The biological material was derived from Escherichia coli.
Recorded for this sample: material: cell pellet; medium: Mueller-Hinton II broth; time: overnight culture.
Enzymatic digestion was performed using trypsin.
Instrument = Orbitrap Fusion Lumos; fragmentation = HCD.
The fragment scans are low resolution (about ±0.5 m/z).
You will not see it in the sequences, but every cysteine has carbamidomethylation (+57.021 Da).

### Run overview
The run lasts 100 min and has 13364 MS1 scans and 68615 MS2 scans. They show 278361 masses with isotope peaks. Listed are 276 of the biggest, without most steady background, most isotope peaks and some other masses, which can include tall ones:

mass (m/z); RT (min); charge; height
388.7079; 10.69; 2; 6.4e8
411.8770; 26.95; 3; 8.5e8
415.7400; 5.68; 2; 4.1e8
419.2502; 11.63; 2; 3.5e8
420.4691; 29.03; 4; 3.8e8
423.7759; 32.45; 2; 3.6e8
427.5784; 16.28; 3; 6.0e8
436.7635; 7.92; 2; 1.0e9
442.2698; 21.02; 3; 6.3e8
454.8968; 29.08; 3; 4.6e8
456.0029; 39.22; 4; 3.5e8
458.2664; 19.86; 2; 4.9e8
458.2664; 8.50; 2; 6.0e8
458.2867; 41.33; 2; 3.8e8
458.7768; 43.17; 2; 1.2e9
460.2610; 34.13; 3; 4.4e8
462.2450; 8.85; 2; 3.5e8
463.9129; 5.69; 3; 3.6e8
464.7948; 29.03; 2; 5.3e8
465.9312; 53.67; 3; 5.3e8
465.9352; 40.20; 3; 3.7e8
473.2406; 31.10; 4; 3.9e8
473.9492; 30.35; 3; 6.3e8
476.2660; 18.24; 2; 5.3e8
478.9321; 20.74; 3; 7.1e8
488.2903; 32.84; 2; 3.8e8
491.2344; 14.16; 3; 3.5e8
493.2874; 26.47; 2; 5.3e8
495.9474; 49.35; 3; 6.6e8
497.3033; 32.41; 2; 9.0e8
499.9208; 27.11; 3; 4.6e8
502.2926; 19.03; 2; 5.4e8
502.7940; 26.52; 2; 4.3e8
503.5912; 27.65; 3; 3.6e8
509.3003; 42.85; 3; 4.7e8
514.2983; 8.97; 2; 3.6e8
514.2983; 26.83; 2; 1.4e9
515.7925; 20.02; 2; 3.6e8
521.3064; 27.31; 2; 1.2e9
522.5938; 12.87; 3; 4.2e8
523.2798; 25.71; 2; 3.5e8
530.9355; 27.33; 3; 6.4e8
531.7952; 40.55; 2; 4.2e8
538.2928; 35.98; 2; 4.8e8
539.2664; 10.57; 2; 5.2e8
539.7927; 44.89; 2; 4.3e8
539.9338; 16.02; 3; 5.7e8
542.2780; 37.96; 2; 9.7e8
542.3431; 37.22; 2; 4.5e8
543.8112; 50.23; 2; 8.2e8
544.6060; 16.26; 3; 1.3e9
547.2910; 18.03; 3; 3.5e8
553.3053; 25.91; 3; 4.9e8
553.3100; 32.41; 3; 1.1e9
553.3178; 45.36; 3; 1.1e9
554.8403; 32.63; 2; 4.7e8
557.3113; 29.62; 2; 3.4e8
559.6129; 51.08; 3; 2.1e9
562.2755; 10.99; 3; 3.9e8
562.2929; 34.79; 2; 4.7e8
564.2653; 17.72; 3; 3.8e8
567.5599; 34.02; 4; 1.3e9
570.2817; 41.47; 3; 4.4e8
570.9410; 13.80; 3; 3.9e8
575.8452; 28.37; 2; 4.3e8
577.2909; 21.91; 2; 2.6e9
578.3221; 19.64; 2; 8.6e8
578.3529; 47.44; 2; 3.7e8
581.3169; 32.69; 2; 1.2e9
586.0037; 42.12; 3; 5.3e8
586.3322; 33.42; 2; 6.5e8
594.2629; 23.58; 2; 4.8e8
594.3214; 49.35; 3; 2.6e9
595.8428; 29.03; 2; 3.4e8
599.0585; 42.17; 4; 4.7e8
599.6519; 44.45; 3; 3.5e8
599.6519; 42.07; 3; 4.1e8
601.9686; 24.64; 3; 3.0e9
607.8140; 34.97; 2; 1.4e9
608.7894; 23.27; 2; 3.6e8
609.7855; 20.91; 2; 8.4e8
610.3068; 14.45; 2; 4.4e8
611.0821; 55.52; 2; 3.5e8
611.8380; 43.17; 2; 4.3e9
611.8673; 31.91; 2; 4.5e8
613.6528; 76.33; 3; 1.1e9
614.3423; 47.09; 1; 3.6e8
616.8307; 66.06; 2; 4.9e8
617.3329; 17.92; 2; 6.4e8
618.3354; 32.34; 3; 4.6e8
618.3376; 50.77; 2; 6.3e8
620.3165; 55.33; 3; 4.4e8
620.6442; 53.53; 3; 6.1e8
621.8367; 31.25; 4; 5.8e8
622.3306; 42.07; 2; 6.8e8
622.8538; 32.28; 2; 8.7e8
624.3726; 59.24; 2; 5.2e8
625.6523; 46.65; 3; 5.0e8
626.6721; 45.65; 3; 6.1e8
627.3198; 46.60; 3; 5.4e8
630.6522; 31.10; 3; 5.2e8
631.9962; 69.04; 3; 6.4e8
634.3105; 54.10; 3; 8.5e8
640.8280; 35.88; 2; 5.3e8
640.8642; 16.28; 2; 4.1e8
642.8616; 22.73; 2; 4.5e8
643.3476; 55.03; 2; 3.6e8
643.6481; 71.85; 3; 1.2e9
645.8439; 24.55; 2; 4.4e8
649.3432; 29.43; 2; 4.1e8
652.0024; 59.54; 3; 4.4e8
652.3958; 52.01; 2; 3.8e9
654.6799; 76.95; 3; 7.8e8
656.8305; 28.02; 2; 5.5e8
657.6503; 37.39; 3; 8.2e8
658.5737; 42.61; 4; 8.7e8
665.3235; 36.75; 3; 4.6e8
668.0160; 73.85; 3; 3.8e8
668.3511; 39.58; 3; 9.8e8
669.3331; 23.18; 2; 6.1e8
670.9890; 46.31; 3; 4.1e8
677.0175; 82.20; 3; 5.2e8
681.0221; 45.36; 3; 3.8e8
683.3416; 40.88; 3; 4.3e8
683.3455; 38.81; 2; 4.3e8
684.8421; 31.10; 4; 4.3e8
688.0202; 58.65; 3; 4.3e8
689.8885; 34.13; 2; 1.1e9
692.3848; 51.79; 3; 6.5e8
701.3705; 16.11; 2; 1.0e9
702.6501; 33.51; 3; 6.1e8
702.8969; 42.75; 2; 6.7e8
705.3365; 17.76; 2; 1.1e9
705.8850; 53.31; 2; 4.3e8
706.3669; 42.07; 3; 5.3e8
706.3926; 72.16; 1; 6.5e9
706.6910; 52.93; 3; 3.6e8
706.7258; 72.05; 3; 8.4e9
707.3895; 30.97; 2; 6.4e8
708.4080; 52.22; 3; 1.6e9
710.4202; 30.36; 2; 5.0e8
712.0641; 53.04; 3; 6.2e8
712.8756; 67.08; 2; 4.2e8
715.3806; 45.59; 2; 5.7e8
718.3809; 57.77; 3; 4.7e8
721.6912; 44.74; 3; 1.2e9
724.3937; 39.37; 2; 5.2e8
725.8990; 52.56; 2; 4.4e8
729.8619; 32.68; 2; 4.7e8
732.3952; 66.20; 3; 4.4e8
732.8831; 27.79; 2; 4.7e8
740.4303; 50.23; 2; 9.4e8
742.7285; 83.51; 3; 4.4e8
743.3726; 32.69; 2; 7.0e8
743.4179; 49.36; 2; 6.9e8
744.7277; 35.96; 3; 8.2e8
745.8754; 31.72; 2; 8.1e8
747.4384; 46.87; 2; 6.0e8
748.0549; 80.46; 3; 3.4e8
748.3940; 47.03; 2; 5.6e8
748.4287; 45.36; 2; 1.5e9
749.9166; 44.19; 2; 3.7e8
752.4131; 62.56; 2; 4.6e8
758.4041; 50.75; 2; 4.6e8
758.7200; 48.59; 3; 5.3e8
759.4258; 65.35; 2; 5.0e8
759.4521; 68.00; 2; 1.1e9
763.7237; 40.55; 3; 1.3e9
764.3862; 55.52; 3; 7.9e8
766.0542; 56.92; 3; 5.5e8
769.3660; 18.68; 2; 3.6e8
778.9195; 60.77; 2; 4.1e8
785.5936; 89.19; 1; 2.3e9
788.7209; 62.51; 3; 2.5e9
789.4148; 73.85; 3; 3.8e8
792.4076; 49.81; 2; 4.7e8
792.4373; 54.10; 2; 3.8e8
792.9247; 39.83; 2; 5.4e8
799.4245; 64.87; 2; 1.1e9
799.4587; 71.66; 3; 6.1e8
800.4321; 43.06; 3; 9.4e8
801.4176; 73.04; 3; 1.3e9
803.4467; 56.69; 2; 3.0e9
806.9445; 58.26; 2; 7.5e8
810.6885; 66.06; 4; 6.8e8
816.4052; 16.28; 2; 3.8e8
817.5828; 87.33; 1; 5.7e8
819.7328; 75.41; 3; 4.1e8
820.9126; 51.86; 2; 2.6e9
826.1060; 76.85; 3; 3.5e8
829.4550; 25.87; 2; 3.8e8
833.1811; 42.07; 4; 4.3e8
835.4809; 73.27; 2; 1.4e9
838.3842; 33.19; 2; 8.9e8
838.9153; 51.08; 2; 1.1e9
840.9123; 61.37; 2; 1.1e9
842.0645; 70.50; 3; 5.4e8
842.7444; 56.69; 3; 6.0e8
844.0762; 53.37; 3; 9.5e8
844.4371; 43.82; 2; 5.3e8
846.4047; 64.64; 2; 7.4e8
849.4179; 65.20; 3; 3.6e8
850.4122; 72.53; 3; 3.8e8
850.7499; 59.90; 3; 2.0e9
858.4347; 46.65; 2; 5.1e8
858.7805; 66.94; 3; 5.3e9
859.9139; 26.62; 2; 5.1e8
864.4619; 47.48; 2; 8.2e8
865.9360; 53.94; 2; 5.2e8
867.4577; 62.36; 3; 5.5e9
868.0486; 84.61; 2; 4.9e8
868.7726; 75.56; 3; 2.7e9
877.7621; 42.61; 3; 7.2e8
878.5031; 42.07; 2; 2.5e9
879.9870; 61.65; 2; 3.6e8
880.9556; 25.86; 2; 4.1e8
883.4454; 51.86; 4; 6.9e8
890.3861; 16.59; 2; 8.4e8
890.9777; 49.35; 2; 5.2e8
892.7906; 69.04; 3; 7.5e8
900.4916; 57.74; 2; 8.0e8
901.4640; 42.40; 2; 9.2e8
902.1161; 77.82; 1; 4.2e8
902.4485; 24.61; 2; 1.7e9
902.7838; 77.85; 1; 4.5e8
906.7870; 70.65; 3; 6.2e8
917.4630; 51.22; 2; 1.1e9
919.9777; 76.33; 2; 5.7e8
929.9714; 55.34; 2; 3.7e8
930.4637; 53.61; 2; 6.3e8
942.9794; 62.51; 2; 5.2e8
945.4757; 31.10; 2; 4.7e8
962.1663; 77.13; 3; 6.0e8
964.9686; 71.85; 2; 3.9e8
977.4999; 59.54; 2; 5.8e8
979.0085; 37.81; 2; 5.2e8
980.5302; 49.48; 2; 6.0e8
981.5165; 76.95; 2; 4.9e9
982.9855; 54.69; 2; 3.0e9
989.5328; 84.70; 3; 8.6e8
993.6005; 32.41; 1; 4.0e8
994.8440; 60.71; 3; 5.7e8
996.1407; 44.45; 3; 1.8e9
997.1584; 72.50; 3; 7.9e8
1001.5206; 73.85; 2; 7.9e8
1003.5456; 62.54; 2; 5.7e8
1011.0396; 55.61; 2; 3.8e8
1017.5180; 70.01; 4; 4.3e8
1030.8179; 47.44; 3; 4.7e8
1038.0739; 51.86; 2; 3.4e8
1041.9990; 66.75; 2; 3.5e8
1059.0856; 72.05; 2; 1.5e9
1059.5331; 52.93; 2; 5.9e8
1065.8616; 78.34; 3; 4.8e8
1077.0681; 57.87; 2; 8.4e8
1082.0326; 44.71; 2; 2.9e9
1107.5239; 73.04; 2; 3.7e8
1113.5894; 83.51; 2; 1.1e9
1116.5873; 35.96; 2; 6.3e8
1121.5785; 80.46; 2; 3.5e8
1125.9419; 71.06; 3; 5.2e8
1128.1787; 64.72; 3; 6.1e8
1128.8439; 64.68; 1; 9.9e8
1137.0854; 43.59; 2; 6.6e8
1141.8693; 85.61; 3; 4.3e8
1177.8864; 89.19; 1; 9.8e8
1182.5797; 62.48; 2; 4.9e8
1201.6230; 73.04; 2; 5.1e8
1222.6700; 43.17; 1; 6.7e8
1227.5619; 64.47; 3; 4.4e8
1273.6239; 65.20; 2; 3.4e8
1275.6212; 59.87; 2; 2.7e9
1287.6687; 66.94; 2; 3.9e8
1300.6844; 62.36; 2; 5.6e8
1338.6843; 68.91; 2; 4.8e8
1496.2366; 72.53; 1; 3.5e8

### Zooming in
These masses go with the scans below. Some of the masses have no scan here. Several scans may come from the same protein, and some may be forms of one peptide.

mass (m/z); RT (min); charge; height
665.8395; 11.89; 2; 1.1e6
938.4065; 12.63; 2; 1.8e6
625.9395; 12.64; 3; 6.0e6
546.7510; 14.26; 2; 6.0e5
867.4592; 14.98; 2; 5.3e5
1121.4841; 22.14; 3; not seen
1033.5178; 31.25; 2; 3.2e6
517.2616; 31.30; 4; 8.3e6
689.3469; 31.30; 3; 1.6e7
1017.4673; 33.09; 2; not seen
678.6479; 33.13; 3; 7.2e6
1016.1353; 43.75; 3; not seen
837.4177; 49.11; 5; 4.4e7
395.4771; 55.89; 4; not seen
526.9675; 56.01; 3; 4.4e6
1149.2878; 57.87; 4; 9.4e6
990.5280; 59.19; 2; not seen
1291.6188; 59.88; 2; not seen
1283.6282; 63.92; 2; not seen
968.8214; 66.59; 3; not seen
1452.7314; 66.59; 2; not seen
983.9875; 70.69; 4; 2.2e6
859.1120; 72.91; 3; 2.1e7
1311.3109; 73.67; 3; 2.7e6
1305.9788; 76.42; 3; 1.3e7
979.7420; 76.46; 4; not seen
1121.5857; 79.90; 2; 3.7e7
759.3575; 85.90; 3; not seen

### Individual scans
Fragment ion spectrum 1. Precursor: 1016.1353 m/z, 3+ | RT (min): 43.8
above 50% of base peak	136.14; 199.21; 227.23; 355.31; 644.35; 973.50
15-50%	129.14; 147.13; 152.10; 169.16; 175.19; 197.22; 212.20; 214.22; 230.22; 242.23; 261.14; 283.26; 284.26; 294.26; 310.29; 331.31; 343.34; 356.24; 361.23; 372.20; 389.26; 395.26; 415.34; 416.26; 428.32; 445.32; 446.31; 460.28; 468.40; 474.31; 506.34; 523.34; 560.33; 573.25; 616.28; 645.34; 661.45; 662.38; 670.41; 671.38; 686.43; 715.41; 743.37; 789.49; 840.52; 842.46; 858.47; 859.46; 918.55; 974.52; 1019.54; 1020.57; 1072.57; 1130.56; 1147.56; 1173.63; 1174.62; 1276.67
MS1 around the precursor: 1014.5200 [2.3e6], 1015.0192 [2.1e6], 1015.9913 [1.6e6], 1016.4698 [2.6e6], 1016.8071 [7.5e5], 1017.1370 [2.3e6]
Proposed peptides: {"IMTGAPVPEGCEAVVMQEQTEQTDNGVR": "90%"}
From: a variant or close relative of Molybdopterin molybdenumtransferase (moeA, P12281)
Matched peaks: 175.19: y1; 227.23: b2-H2O; 331.31: y3; 395.26: y7^2; 428.32: y4-NH3; 445.32: y4; 446.31: y4+i; 474.31: b5; 560.33: y5; 644.35: y6-NH3; 645.34: y6-NH3+i; 661.45: y6; 670.41: b7; 789.49: y7; 918.55: y8; 1019.54: y9; 1020.57: y9+i; 1130.56: y10-NH3; 1147.56: y10; 1276.67: y11

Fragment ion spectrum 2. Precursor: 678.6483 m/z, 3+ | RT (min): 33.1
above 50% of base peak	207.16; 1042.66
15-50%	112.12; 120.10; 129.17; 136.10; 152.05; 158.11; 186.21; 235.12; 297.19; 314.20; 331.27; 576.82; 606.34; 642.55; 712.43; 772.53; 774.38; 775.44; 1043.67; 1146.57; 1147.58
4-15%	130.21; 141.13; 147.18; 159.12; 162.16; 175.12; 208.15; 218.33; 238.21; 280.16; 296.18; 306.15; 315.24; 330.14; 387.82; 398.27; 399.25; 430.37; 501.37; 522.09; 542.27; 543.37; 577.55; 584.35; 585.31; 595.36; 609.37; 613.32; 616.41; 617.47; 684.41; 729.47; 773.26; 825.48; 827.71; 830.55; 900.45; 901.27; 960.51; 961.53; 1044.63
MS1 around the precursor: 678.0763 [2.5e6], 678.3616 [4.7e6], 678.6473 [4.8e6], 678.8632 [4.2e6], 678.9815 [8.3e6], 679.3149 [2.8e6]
Proposed peptides: {"SFAGQPYHGEWPAGTCIR": "99%"}
From: Molybdopterin molybdenumtransferase (moeA, P12281)
Matched peaks: 120.10: Imm-F; 136.10: Imm-Y; 158.11: y1-NH3; 175.12: y1; 207.16: a2; 235.12: b2; 306.15: b3; 387.82: y7^2; 430.37: y3-H2O; 606.34: y5; 642.55: y11^2; 772.53: y13^2; 774.38: y7; 775.44: y7+i; 900.45: y16^2; 960.51: y8; 961.53: y8+i; 1146.57: y10; 1147.58: y10+i

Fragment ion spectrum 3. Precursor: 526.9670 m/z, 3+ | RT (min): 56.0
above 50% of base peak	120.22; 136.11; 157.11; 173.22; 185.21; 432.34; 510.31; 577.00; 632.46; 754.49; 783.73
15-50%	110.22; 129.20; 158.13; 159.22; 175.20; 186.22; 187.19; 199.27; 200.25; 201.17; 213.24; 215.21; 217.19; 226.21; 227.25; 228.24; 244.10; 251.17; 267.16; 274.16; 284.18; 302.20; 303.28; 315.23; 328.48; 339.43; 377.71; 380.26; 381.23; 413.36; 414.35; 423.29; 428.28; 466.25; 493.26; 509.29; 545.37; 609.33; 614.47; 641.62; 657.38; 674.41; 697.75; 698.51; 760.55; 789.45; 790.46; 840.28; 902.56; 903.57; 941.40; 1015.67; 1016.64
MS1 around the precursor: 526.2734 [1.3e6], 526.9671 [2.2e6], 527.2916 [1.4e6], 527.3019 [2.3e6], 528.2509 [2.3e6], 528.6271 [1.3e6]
Proposed peptides: {"ALLEHLIDELEKR": "99%"}
From: [Ribosomal protein bS18]-alanine N-acetyltransferase (rimI, P0A946)
Matched peaks: 110.22: Imm-H; 157.11: a2 or y1-H2O; 175.20: y1; 185.21: b2; 303.28: y2; 339.43: b6^2 or y8^3; 414.35: y3-H2O; 428.28: y10^3; 432.34: y3; 545.37: y4; 577.00: y9^2; 641.62: y10^2; 674.41: y5; 754.49: y12^2; 789.45: y6; 902.56: y7; 903.57: y7+i; 1015.67: y8

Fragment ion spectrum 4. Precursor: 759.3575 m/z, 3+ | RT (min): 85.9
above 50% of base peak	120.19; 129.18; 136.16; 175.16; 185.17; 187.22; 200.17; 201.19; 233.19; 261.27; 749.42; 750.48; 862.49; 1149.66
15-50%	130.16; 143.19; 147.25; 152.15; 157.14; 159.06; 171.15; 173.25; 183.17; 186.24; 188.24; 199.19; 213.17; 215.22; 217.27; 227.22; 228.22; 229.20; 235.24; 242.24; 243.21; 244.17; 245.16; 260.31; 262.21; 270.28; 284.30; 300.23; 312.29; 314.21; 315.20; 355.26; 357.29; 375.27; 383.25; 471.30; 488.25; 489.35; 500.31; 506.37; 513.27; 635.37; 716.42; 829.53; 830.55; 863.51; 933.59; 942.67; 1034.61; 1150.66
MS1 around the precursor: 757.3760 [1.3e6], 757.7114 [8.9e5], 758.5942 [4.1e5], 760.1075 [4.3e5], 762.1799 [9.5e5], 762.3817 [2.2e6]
Proposed peptides: {"MEFTTGLM(+15.99)SLDTALNEMLSR": "85%", "M(+15.99)EFTTGLMSLDTALNEMLSR": "15%"}
From: Molybdopterin molybdenumtransferase (moeA, P12281)
Matched peaks, assuming the first: 120.19: Imm-F; 157.14: y1-H2O; 175.16: y1; 233.19: a2; 261.27: b2; 262.21: y2; 357.29: y3-H2O; 375.27: y3; 488.25: y4-H2O; 506.37: y4; 635.37: y5; 749.42: y6; 750.48: y6+i; 862.49: y7; 863.51: y7+i; 933.59: y8; 942.67: b17-H2O^2; 1034.61: y9; 1149.66: y10; 1150.66: y10+i

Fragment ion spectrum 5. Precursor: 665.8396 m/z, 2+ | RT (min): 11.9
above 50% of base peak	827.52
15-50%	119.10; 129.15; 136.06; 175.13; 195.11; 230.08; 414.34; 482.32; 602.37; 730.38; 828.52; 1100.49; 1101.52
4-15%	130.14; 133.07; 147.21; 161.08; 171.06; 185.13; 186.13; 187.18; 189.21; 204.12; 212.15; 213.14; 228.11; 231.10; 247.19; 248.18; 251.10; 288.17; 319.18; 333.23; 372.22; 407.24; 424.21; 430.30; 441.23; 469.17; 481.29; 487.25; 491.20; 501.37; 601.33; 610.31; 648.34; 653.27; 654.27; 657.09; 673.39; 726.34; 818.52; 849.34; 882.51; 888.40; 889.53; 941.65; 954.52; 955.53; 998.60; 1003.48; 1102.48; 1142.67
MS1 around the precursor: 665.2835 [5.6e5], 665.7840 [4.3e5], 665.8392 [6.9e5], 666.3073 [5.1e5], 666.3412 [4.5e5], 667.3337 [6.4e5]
Proposed peptides: {"TSGSGNPGATNVLR": "99%"}
From: Glycerol-3-phosphate acyltransferase (plsY, P60784)
Matched peaks: 161.08: a2; 171.06: b2-H2O; 175.13: y1; 189.21: b2; 228.11: b3-H2O; 288.17: y2; 333.23: b4; 372.22: b5-H2O; 414.34: y8^2; 487.25: b6-NH3; 501.37: y4; 601.33: b7; 602.37: y5; 657.09: precursor-H2O^2; 673.39: y6; 730.38: y7; 827.52: y8; 828.52: y8+i; 941.65: y9; 998.60: y10; 1142.67: y12

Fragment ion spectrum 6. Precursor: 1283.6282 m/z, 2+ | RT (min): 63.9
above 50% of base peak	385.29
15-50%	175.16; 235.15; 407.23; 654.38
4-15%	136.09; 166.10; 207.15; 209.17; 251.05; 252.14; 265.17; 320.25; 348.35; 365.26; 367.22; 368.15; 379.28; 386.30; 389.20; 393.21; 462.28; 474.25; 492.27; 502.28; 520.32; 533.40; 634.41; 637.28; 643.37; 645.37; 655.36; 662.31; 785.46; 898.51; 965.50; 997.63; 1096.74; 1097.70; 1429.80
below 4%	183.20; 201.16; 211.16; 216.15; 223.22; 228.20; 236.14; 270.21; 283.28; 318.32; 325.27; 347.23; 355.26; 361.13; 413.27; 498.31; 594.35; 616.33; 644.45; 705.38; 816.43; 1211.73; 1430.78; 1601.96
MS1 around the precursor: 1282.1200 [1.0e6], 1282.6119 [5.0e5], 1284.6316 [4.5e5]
Proposed peptides: {"ATPHINAEMGDFADVVLMPGDPLR": "99%"}
From: Purine nucleoside phosphorylase DeoD-type (deoD, P0ABP9)
Matched peaks: 175.16: y1; 252.14: b3-H2O; 367.22: y3-H2O; 379.28: a4; 385.29: y3; 386.30: y3+i; 389.20: b4-H2O; 407.23: b4; 492.27: a5; 502.28: b5-H2O; 520.32: b5; 616.33: b6-H2O; 634.41: b6; 637.28: y6-NH3; 654.38: y6; 655.36: y6+i; 705.38: b7; 785.46: y7; 816.43: b8-H2O; 898.51: y8; 965.50: b9; 997.63: y9; 1096.74: y10; 1097.70: y10+i; 1211.73: y11; 1429.80: y13; 1430.78: y13+i; 1601.96: y15

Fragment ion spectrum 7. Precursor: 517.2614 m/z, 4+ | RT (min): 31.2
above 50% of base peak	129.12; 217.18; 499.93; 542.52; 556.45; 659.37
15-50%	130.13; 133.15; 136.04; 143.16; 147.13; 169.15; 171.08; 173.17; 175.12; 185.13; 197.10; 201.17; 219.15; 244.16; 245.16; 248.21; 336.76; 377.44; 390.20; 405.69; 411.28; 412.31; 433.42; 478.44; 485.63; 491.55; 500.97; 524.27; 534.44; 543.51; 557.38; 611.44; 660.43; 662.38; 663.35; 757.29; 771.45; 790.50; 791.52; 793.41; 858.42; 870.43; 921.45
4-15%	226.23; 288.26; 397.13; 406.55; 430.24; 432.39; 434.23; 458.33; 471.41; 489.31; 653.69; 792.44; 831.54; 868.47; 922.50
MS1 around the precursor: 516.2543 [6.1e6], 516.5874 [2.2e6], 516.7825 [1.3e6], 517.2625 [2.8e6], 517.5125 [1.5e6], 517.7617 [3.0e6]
Proposed peptides: {"KISVMGHGMGIPSCSIYTK": "99%"}
From: Purine nucleoside phosphorylase DeoD-type (deoD, P0ABP9)
Matched peaks: 129.12: y1-H2O; 136.04: Imm-Y; 147.13: y1; 248.21: y2; 377.44: b7^2; 411.28: y3; 412.31: y3+i; 471.41: b9^2; 478.44: y8^2 or y13-H2O^3; 499.93: b10^2; 524.27: y4; 556.45: b11^2; 611.44: y5; 771.45: y6; 793.41: b8-NH3; 858.42: y7

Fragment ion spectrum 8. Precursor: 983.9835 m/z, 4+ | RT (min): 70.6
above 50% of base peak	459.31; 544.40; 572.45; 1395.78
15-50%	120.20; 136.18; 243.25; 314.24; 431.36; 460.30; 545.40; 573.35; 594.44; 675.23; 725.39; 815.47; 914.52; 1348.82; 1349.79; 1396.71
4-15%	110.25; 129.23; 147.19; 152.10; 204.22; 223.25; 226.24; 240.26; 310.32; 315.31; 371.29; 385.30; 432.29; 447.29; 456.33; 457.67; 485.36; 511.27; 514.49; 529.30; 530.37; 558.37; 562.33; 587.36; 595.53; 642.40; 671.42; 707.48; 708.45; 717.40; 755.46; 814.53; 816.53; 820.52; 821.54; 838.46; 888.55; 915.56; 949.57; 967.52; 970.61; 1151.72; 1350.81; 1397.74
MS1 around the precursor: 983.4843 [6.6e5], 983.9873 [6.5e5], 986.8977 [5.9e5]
Proposed peptides: {"NQAAAMGGNVIYGISSPSQGM(+15.99)LSSFVPTDSQ(+0.98)IIGQVYK": "80%"}
From: Uncharacterized protein YjeI (yjeI, P0AF70), if the peptide is right
Matched peaks: 120.20: Imm-F; 129.23: y1-H2O; 136.18: Imm-Y; 147.19: y1; 226.24: b2-NH3; 243.25: b2; 310.32: y2; 314.24: b3; 385.30: b4; 456.33: b5; 587.36: b6; 594.44: y5; 595.53: y5+i; 707.48: y6; 815.47: b9; 820.52: y7; 914.52: b10; 915.56: b10+i; 949.57: y8; 1151.72: y10; 1349.79: y12; 1350.81: y12+i

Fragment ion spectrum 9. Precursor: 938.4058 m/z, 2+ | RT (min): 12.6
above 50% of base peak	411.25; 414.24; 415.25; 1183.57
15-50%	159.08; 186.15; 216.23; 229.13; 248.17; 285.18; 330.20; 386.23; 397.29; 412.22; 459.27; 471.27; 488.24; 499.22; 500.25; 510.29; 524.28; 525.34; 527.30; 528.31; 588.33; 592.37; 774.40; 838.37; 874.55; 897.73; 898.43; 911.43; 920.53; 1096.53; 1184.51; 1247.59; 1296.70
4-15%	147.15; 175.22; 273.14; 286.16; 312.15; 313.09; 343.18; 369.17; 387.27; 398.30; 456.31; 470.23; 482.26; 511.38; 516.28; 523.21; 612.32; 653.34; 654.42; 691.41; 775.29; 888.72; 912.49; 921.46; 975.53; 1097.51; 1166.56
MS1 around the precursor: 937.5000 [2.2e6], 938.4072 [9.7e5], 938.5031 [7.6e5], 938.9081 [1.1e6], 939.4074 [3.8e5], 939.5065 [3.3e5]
Proposed peptides: {"QSNWLSGQHGEEGGSM(+15.99)R": "99%"}
From: Uncharacterized protein YjeI (yjeI, P0AF70)
Matched peaks: 159.08: Imm-W; 175.22: y1; 216.23: b2; 312.15: b3-H2O; 330.20: b3; 488.24: a4 or y9^2; 499.22: b4-NH3; 500.25: b4-NH3+i; 516.28: b4; 523.21: y5; 612.32: b5-NH3; 838.37: y8; 874.55: y16^2; 975.53: y9; 1247.59: y12

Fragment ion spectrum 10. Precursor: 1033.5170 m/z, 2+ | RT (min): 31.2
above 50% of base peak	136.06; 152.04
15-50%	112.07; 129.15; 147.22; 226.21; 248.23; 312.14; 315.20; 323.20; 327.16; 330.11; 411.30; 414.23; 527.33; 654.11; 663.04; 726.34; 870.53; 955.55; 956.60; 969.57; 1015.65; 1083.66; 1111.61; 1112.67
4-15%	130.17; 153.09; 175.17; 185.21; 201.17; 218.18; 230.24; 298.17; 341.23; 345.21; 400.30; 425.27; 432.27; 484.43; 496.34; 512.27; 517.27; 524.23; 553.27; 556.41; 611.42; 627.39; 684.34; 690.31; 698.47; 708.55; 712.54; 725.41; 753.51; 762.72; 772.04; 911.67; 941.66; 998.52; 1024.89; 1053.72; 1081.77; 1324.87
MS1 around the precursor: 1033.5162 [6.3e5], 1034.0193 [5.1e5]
Same neutral mass as scan 7, at another charge and at about the same time. Recurring here: that scan's y1, y2, y3, y4 and y5.
Proposed peptides: {"KISVMGHGMGIPSCSIYTK": "98%"}
From: Purine nucleoside phosphorylase DeoD-type (deoD, P0ABP9)
Matched peaks: 129.15: y1-H2O; 136.06: Imm-Y; 147.22: y1; 230.24: y2-H2O; 248.23: y2; 400.30: a4; 411.30: y3; 524.23: y4; 611.42: y5; 725.41: a7; 753.51: b7; 772.04: b15^2; 941.66: b9; 955.55: y8; 956.60: y8+i; 969.57: y18^2; 998.52: b10; 1083.66: a11; 1111.61: b11; 1112.67: b11+i

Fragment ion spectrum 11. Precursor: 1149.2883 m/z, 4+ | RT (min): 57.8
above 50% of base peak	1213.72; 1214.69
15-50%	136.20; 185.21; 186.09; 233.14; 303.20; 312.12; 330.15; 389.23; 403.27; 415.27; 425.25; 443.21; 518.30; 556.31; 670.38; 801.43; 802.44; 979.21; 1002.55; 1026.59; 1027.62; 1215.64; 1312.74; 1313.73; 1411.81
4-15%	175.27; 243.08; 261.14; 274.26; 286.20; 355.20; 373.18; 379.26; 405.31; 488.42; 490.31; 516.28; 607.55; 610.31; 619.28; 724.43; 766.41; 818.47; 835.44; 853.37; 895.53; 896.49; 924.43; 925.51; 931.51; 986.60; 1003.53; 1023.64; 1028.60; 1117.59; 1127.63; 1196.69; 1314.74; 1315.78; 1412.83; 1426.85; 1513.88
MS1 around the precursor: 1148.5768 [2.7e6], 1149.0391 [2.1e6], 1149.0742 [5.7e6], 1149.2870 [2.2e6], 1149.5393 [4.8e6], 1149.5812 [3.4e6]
Proposed peptides: unassigned

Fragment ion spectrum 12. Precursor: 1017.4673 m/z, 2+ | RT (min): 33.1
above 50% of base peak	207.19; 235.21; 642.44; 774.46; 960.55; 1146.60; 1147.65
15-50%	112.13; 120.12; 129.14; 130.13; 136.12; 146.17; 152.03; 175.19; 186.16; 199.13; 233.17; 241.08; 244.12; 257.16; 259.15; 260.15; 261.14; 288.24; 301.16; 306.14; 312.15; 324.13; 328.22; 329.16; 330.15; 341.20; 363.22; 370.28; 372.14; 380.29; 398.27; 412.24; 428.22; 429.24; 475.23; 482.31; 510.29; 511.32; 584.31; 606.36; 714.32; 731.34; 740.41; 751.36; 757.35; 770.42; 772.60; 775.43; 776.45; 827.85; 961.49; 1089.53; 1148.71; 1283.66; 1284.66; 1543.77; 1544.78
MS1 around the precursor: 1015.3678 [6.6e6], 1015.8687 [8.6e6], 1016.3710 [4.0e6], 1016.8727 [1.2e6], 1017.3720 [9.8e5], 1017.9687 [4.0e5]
The same neutral mass as scan 2, at another charge and at about the same time. The peaks in common include that scan's b3, y1, y5, y7, y8, y10, y11^2 and y13^2.
Proposed peptides: {"SFAGQPYHGEWPAGTCIR": "99%"}
From: Molybdopterin molybdenumtransferase (moeA, P12281)
Matched peaks: 120.12: Imm-F; 136.12: Imm-Y; 175.19: y1; 207.19: a2; 235.21: b2; 288.24: y2; 306.14: b3; 363.22: b4; 606.36: y5; 642.44: y11^2; 751.36: b7; 757.35: y7-NH3; 772.60: y13^2; 774.46: y7; 775.43: y7+i; 960.55: y8; 961.49: y8+i; 1089.53: y9; 1146.60: y10; 1147.65: y10+i; 1283.66: y11; 1284.66: y11+i; 1543.77: y13; 1544.78: y13+i

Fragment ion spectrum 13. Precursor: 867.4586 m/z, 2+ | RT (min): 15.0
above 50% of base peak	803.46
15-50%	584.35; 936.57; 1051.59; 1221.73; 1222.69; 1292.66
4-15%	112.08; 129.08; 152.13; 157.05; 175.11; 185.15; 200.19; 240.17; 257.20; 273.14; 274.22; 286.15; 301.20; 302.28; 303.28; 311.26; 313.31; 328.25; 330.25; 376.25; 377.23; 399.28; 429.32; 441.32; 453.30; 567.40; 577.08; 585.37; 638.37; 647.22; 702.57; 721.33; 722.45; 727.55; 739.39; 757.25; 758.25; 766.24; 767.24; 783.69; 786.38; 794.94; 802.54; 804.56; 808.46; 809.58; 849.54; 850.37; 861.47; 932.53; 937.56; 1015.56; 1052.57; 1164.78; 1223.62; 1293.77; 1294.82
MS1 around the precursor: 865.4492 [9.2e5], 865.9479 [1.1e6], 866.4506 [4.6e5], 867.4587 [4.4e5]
Proposed peptides: {"LAQQAGIDQSHPALQR with an M+1 precursor": "90%"}
From: UPF0283 membrane protein YcjF (ycjF, Q8X8K9)
Matched peaks: 175.11: y1; 185.15: b2; 286.15: y2-NH3; 303.28: y2; 313.31: b3; 399.28: y3-NH3; 441.32: b4; 567.40: y5-NH3; 584.35: y5; 585.37: y5+i; 721.33: y6; 722.45: y6+i; 808.46: y7; 809.58: y7+i; 936.57: y8; 937.56: y8+i; 1051.59: y9; 1052.57: y9+i; 1164.78: y10; 1221.73: y11; 1222.69: y11+i; 1292.66: y12; 1293.77: y12+i

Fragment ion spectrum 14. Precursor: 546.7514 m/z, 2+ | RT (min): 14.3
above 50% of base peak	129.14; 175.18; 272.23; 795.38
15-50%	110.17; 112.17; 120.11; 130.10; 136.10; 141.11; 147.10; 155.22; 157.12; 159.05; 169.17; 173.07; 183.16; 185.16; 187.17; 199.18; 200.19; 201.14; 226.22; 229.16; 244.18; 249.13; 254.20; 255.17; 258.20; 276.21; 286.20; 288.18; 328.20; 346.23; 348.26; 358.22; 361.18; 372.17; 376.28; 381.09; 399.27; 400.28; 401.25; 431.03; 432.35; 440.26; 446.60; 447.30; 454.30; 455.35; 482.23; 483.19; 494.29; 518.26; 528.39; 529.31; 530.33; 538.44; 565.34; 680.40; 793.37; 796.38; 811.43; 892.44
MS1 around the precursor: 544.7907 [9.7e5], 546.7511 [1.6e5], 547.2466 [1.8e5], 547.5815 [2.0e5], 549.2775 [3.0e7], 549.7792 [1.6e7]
Proposed peptides: {"EAPDDATFAR": "99%"}
From: Protein YnjB (ynjB, P76223)
Matched peaks: 120.11: Imm-F; 157.12: y1-H2O; 173.07: a2; 175.18: y1; 183.16: b2-H2O; 201.14: b2; 229.16: y2-NH3; 376.28: y3-NH3; 482.23: y9^2; 494.29: y4; 565.34: y5; 680.40: y6; 795.38: y7; 796.38: y7+i; 892.44: y8

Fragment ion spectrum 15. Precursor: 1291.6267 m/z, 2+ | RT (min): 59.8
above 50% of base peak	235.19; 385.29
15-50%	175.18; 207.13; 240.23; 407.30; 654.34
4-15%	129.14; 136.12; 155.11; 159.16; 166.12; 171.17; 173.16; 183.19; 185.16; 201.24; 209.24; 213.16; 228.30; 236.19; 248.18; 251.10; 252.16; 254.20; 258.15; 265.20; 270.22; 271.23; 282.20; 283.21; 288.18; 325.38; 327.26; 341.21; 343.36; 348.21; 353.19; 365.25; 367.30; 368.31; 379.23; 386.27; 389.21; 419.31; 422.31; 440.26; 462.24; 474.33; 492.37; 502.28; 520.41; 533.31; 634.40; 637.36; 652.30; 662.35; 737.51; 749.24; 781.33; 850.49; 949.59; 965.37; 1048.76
Compared with scan 6, this peptide measures about 16.00 Da heavier. Recurring here: that scan's b4, b5, b6, y1, y3 and y6.
Proposed peptides: {"ATPHINAEMGDFADVVLM(+15.99)PGDPLR": "75%", "ATPHINAEM(+15.99)GDFADVVLMPGDPLR": "15%"}
From: Purine nucleoside phosphorylase DeoD-type (deoD, P0ABP9)
Matched peaks, assuming the first: 155.11: b2-H2O; 173.16: b2; 175.18: y1; 252.16: b3-H2O; 270.22: b3; 288.18: y2; 367.30: y3-H2O; 368.31: y3-NH3; 379.23: a4; 385.29: y3; 386.27: y3+i; 389.21: b4-H2O; 407.30: b4; 492.37: a5; 502.28: b5-H2O; 520.41: b5; 634.40: b6; 637.36: y6-NH3; 654.34: y6

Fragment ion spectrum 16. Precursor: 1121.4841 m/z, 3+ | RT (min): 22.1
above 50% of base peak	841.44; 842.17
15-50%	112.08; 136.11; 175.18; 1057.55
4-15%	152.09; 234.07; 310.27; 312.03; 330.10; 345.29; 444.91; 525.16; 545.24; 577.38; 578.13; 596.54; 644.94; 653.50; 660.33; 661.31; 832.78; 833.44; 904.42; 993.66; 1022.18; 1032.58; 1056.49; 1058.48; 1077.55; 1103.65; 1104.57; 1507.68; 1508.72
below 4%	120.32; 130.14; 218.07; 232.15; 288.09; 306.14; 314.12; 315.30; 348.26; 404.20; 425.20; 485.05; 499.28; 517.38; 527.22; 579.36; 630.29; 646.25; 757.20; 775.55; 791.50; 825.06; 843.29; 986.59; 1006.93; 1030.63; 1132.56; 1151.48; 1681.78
Proposed peptides: {"DTQRQ(+0.98)AAAQRFNEAEHYGSYDDFHDFSR": "15%", "DTQ(+0.98)RQAAAQRFNEAEHYGSYDDFHDFSR": "10%"}
From: Uncharacterized protein YacH (yacH, P36682), if the peptide is right
Matched peaks, assuming the first: 120.32: Imm-F; 136.11: Imm-Y; 175.18: y1; 345.29: b3; 630.29: b5; 644.94: y10^2; 791.50: y6-NH3; 1057.55: b27-H2O^3

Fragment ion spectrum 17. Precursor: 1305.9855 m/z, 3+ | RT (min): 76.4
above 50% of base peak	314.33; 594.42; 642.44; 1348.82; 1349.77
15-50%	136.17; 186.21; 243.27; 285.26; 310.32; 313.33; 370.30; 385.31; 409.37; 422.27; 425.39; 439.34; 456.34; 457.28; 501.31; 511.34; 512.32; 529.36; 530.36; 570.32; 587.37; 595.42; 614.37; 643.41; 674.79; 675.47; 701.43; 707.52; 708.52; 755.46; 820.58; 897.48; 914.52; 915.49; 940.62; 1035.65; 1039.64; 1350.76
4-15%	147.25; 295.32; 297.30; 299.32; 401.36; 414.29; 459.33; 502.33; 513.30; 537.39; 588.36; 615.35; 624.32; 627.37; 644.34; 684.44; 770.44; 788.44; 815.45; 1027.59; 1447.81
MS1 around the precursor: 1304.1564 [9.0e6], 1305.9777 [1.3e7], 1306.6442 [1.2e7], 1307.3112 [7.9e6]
Proposed peptides: {"NQAAAMGGNVIYGISSPSQGMLSSFVPTDSQIIGQVYK": "99%"}
From: Uncharacterized protein YjeI (yjeI, P0AF70)
Matched peaks: 136.17: Imm-Y; 147.25: y1; 243.27: b2; 310.32: y2; 314.33: b3; 385.31: b4; 409.37: y3; 439.34: b5-NH3; 456.34: b5; 537.39: y4; 570.32: b6-NH3; 587.37: b6; 594.42: y5; 595.42: y5+i; 627.37: b7-NH3; 684.44: b8-NH3; 701.43: b8; 707.52: y6; 708.52: y6+i; 815.45: b9; 820.58: y7; 897.48: b10-NH3; 914.52: b10; 915.49: b10+i; 1027.59: b11; 1035.65: y9; 1348.82: y12; 1349.77: y12+i; 1447.81: b15 or y13

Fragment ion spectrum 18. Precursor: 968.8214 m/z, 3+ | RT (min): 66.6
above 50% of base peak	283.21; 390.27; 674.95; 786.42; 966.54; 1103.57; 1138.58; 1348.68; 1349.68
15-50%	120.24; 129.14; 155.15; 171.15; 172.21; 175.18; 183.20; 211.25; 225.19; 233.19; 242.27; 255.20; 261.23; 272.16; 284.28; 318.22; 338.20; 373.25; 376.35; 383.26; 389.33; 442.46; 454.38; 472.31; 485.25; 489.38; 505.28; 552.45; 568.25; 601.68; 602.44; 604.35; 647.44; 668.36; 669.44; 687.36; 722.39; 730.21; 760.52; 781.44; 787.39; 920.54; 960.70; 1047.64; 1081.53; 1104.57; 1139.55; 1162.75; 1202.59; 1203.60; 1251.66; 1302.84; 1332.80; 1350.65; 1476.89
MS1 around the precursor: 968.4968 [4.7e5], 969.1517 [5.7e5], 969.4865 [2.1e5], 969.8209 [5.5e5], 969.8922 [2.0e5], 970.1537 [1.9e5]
Proposed peptides: {"VALFSTGDELQLPGQPLGDGQIYDTNR": "98%"}
From: Molybdopterin molybdenumtransferase (moeA, P12281)
Matched peaks: 120.24: Imm-F; 171.15: b2; 175.18: y1; 272.16: y2-NH3; 373.25: y3-NH3; 390.27: y3; 505.28: y4; 668.36: y5; 669.44: y5+i; 674.95: y12^2; 781.44: y6; 920.54: b9; 966.54: y8; 1081.53: y9; 1138.58: y10; 1139.55: y10+i; 1251.66: y11; 1348.68: y12; 1349.68: y12+i; 1476.89: y13

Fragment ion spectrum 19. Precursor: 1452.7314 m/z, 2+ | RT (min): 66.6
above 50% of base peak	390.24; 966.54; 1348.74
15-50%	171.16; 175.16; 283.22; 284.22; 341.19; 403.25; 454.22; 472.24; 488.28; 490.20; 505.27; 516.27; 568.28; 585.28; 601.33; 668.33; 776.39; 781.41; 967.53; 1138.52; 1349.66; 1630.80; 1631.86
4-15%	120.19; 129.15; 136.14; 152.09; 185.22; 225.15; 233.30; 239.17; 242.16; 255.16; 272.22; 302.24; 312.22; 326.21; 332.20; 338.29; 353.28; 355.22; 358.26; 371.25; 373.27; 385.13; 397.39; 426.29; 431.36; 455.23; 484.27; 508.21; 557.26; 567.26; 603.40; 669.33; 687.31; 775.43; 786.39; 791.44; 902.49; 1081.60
The same neutral mass as scan 18, at another charge and at about the same time. The peaks in common include scan 18's y3, y4, y5, y6, y8, y9, y10 and y12.
Proposed peptides: {"VALFSTGDELQLPGQPLGDGQIYDTNR": "90%"}
From: Molybdopterin molybdenumtransferase (moeA, P12281)
Matched peaks: 120.19: Imm-F; 136.14: Imm-Y; 171.16: b2; 175.16: y1; 272.22: y2-NH3; 284.22: b3; 373.27: y3-NH3; 390.24: y3; 403.25: a4; 431.36: b4; 488.28: y4-NH3; 505.27: y4; 601.33: b6-H2O; 668.33: y5; 669.33: y5+i; 781.41: y6; 791.44: b8; 902.49: b9-H2O; 966.54: y8; 967.53: y8+i; 1081.60: y9; 1138.52: y10; 1348.74: y12; 1349.66: y12+i; 1630.80: y15; 1631.86: y15+i

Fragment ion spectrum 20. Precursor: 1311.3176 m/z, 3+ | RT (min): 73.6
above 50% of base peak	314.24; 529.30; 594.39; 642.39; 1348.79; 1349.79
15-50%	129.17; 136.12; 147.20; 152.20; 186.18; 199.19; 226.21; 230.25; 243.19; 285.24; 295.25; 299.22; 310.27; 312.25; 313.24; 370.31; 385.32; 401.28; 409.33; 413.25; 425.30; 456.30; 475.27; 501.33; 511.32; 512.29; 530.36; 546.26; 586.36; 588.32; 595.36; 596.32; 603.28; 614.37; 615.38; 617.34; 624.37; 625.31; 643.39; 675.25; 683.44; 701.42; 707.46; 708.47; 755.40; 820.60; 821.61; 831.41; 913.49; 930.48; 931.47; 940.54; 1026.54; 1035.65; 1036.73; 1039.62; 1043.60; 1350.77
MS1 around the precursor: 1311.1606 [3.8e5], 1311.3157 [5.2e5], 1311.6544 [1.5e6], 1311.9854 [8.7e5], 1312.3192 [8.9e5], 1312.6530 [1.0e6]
Against scan 17, the neutral mass is about 16.00 Da heavier. Shared peaks include that scan's y1, y2, y3, y5, y6, y7, y9 and y12. Moved by the same mass: scan 17's b6 to 603.28, b9 to 831.41, b10 to 930.48, b11 to 1043.60.
Proposed peptides: {"NQAAAM(+15.99)GGNVIYGISSPSQGMLSSFVPTDSQIIGQVYK": "90%"}
From: Uncharacterized protein YjeI (yjeI, P0AF70)
Matched peaks: 129.17: y1-H2O; 136.12: Imm-Y; 147.20: y1; 226.21: b2-NH3; 243.19: b2; 310.27: y2; 314.24: b3; 385.32: b4; 409.33: y3; 456.30: b5; 586.36: b6-NH3; 594.39: y5; 595.36: y5+i; 603.28: b6; 642.39: b7-H2O; 643.39: b7-H2O+i; 707.46: y6; 708.47: y6+i; 820.60: y7; 821.61: y7+i; 831.41: b9; 913.49: b10-NH3; 930.48: b10; 931.47: b10+i; 1035.65: y9; 1036.73: y9+i; 1043.60: b11; 1348.79: y12; 1349.79: y12+i

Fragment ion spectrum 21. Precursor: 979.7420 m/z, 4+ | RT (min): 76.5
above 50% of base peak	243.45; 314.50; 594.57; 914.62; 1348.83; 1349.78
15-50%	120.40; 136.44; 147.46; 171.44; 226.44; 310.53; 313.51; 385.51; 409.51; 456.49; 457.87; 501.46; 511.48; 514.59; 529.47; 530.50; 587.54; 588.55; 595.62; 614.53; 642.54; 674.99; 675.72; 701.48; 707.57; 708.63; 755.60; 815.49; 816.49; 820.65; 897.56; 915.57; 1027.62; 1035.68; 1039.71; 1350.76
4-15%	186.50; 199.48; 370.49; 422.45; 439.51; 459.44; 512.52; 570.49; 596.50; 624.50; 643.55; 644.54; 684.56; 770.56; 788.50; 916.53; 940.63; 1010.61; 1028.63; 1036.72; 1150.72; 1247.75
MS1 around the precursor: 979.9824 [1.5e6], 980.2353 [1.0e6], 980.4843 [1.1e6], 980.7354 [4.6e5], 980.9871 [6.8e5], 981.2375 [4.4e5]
The same neutral mass as scan 17, in a different charge state and at about the same time. The peaks in common include that scan's b11, y1, y2, y3, y5, y6, y7 and y12.
Proposed peptides: {"NQAAAMGGNVIYGISSPSQGMLSSFVPTDSQIIGQVYK": "99%"}
From: Uncharacterized protein YjeI (yjeI, P0AF70)
Matched peaks: 120.40: Imm-F; 136.44: Imm-Y; 147.46: y1; 243.45: b2; 310.53: y2; 314.50: b3; 385.51: b4; 409.51: y3; 456.49: b5; 570.49: b6-NH3; 587.54: b6; 594.57: y5; 595.62: y5+i; 674.99: y12^2; 684.56: b8-NH3; 701.48: b8; 707.57: y6; 708.63: y6+i; 815.49: b9; 816.49: b9+i; 820.65: y7; 897.56: b10-NH3; 914.62: b10; 915.57: b10+i; 1010.61: b11-NH3; 1027.62: b11; 1028.63: b11+i; 1035.68: y9 or y19^2; 1150.72: y10; 1247.75: b13; 1348.83: y12; 1349.78: y12+i

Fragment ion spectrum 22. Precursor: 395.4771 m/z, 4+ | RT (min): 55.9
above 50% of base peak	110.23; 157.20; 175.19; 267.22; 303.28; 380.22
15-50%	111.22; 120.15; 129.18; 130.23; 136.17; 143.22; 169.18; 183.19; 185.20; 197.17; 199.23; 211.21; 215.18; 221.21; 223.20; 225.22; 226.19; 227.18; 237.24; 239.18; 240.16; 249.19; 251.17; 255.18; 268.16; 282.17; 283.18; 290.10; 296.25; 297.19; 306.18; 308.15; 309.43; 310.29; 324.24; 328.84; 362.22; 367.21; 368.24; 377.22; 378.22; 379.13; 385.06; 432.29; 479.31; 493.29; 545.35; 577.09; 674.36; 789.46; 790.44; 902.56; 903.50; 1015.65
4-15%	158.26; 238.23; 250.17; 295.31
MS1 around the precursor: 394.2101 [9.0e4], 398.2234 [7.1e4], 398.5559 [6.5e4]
Same neutral mass as scan 3, at another charge and at about the same time. Recurring here: that scan's y2, y3, y4, y5, y6, y7, y8 and y9^2.
Proposed peptides: {"ALLEHLIDELEKR": "99%"}
From: [Ribosomal protein bS18]-alanine N-acetyltransferase (rimI, P0A946)
Matched peaks: 110.23: Imm-H; 157.20: a2 or y1-H2O; 175.19: y1; 185.20: b2; 303.28: y2; 432.29: y3; 545.35: y4; 577.09: y9^2; 674.36: y5; 789.46: y6; 902.56: y7; 903.50: y7+i; 1015.65: y8

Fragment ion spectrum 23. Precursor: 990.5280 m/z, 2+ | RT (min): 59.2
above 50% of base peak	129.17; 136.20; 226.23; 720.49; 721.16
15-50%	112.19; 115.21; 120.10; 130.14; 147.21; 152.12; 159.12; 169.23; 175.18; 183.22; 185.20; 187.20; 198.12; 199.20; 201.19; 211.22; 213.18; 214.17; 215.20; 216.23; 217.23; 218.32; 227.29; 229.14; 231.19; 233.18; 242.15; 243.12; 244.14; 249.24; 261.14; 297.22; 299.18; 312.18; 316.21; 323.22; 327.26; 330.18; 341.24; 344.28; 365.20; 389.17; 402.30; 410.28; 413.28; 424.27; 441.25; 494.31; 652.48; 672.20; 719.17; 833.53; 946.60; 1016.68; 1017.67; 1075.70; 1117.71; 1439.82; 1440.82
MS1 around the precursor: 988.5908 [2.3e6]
Proposed peptides: {"DVTPQPPQTPQALLEFAK": "99%"}
From: Protein YnjB (ynjB, P76223)
Matched peaks: 120.10: Imm-F; 129.17: y1-H2O; 147.21: y1; 187.20: a2; 201.19: y2-NH3; 215.20: b2; 218.32: y2; 316.21: b3; 365.20: y3; 413.28: b4; 494.31: y4; 672.20: y12^2; 720.49: y6; 946.60: b9-H2O; 1016.68: y9; 1017.67: y9+i; 1117.71: y10; 1439.82: y13; 1440.82: y13+i

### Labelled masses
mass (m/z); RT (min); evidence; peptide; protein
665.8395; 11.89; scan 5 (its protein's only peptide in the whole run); TSGSGNPGATNVLR; plsY (rests on one peptide)
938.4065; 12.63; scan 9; QSNWLSGQHGEEGGSM(+15.99)R; yjeI
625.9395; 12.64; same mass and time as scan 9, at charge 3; QSNWLSGQHGEEGGSM(+15.99)R; yjeI
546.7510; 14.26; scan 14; EAPDDATFAR; ynjB
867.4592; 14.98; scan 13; LAQQAGIDQSHPALQR with an M+1 precursor; ycjF
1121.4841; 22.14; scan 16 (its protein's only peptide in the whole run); DTQRQ(+0.98)AAAQRFNEAEHYGSYDDFHDFSR (only a guess); yacH, if the peptide is right (rests on one peptide)
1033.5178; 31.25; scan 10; KISVMGHGMGIPSCSIYTK; deoD
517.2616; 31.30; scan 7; KISVMGHGMGIPSCSIYTK; deoD
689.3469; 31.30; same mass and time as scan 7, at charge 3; KISVMGHGMGIPSCSIYTK; deoD
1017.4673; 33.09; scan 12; SFAGQPYHGEWPAGTCIR; moeA
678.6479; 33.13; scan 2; SFAGQPYHGEWPAGTCIR; moeA
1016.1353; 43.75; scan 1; IMTGAPVPEGCEAVVMQEQTEQTDNGVR; a variant or close relative of moeA
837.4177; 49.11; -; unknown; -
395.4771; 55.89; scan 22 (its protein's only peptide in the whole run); ALLEHLIDELEKR; rimI (rests on one peptide)
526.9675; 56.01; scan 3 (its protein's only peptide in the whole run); ALLEHLIDELEKR; rimI (rests on one peptide)
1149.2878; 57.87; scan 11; unknown; -
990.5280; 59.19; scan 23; DVTPQPPQTPQALLEFAK; ynjB
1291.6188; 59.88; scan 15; ATPHINAEMGDFADVVLM(+15.99)PGDPLR (site uncertain); deoD
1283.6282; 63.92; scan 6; ATPHINAEMGDFADVVLMPGDPLR; deoD
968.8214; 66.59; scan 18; VALFSTGDELQLPGQPLGDGQIYDTNR; moeA
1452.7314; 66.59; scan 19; VALFSTGDELQLPGQPLGDGQIYDTNR; moeA
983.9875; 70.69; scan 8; NQAAAMGGNVIYGISSPSQGM(+15.99)LSSFVPTDSQ(+0.98)IIGQVYK (uncertain); yjeI, if the peptide is right
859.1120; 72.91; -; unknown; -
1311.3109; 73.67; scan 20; NQAAAM(+15.99)GGNVIYGISSPSQGMLSSFVPTDSQIIGQVYK; yjeI
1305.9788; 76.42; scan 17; NQAAAMGGNVIYGISSPSQGMLSSFVPTDSQIIGQVYK; yjeI
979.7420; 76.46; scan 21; NQAAAMGGNVIYGISSPSQGMLSSFVPTDSQIIGQVYK; yjeI
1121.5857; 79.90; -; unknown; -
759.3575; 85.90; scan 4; MEFTTGLM(+15.99)SLDTALNEMLSR (site uncertain); moeA

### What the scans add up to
- Scans 1, 2, 4, 12, 18 and 19: 4 peptides of Molybdopterin molybdenumtransferase (moeA, P12281) or of its close relatives.
- Scans 6, 7, 10 and 15: 2 peptides of Purine nucleoside phosphorylase DeoD-type (deoD, P0ABP9). These scans cover residues 2-25 and 57-75 of its 239 residues.
- Scans 9, 17, 20 and 21: 2 peptides of Uncharacterized protein YjeI (yjeI, P0AF70). These scans cover residues 53-69 and 77-114 of its 117 residues. Scan 8 may belong here too.
- Scans 14 and 23: 2 peptides of Protein YnjB (ynjB, P76223). These scans cover residues 160-177 and 213-222 of its 388 residues.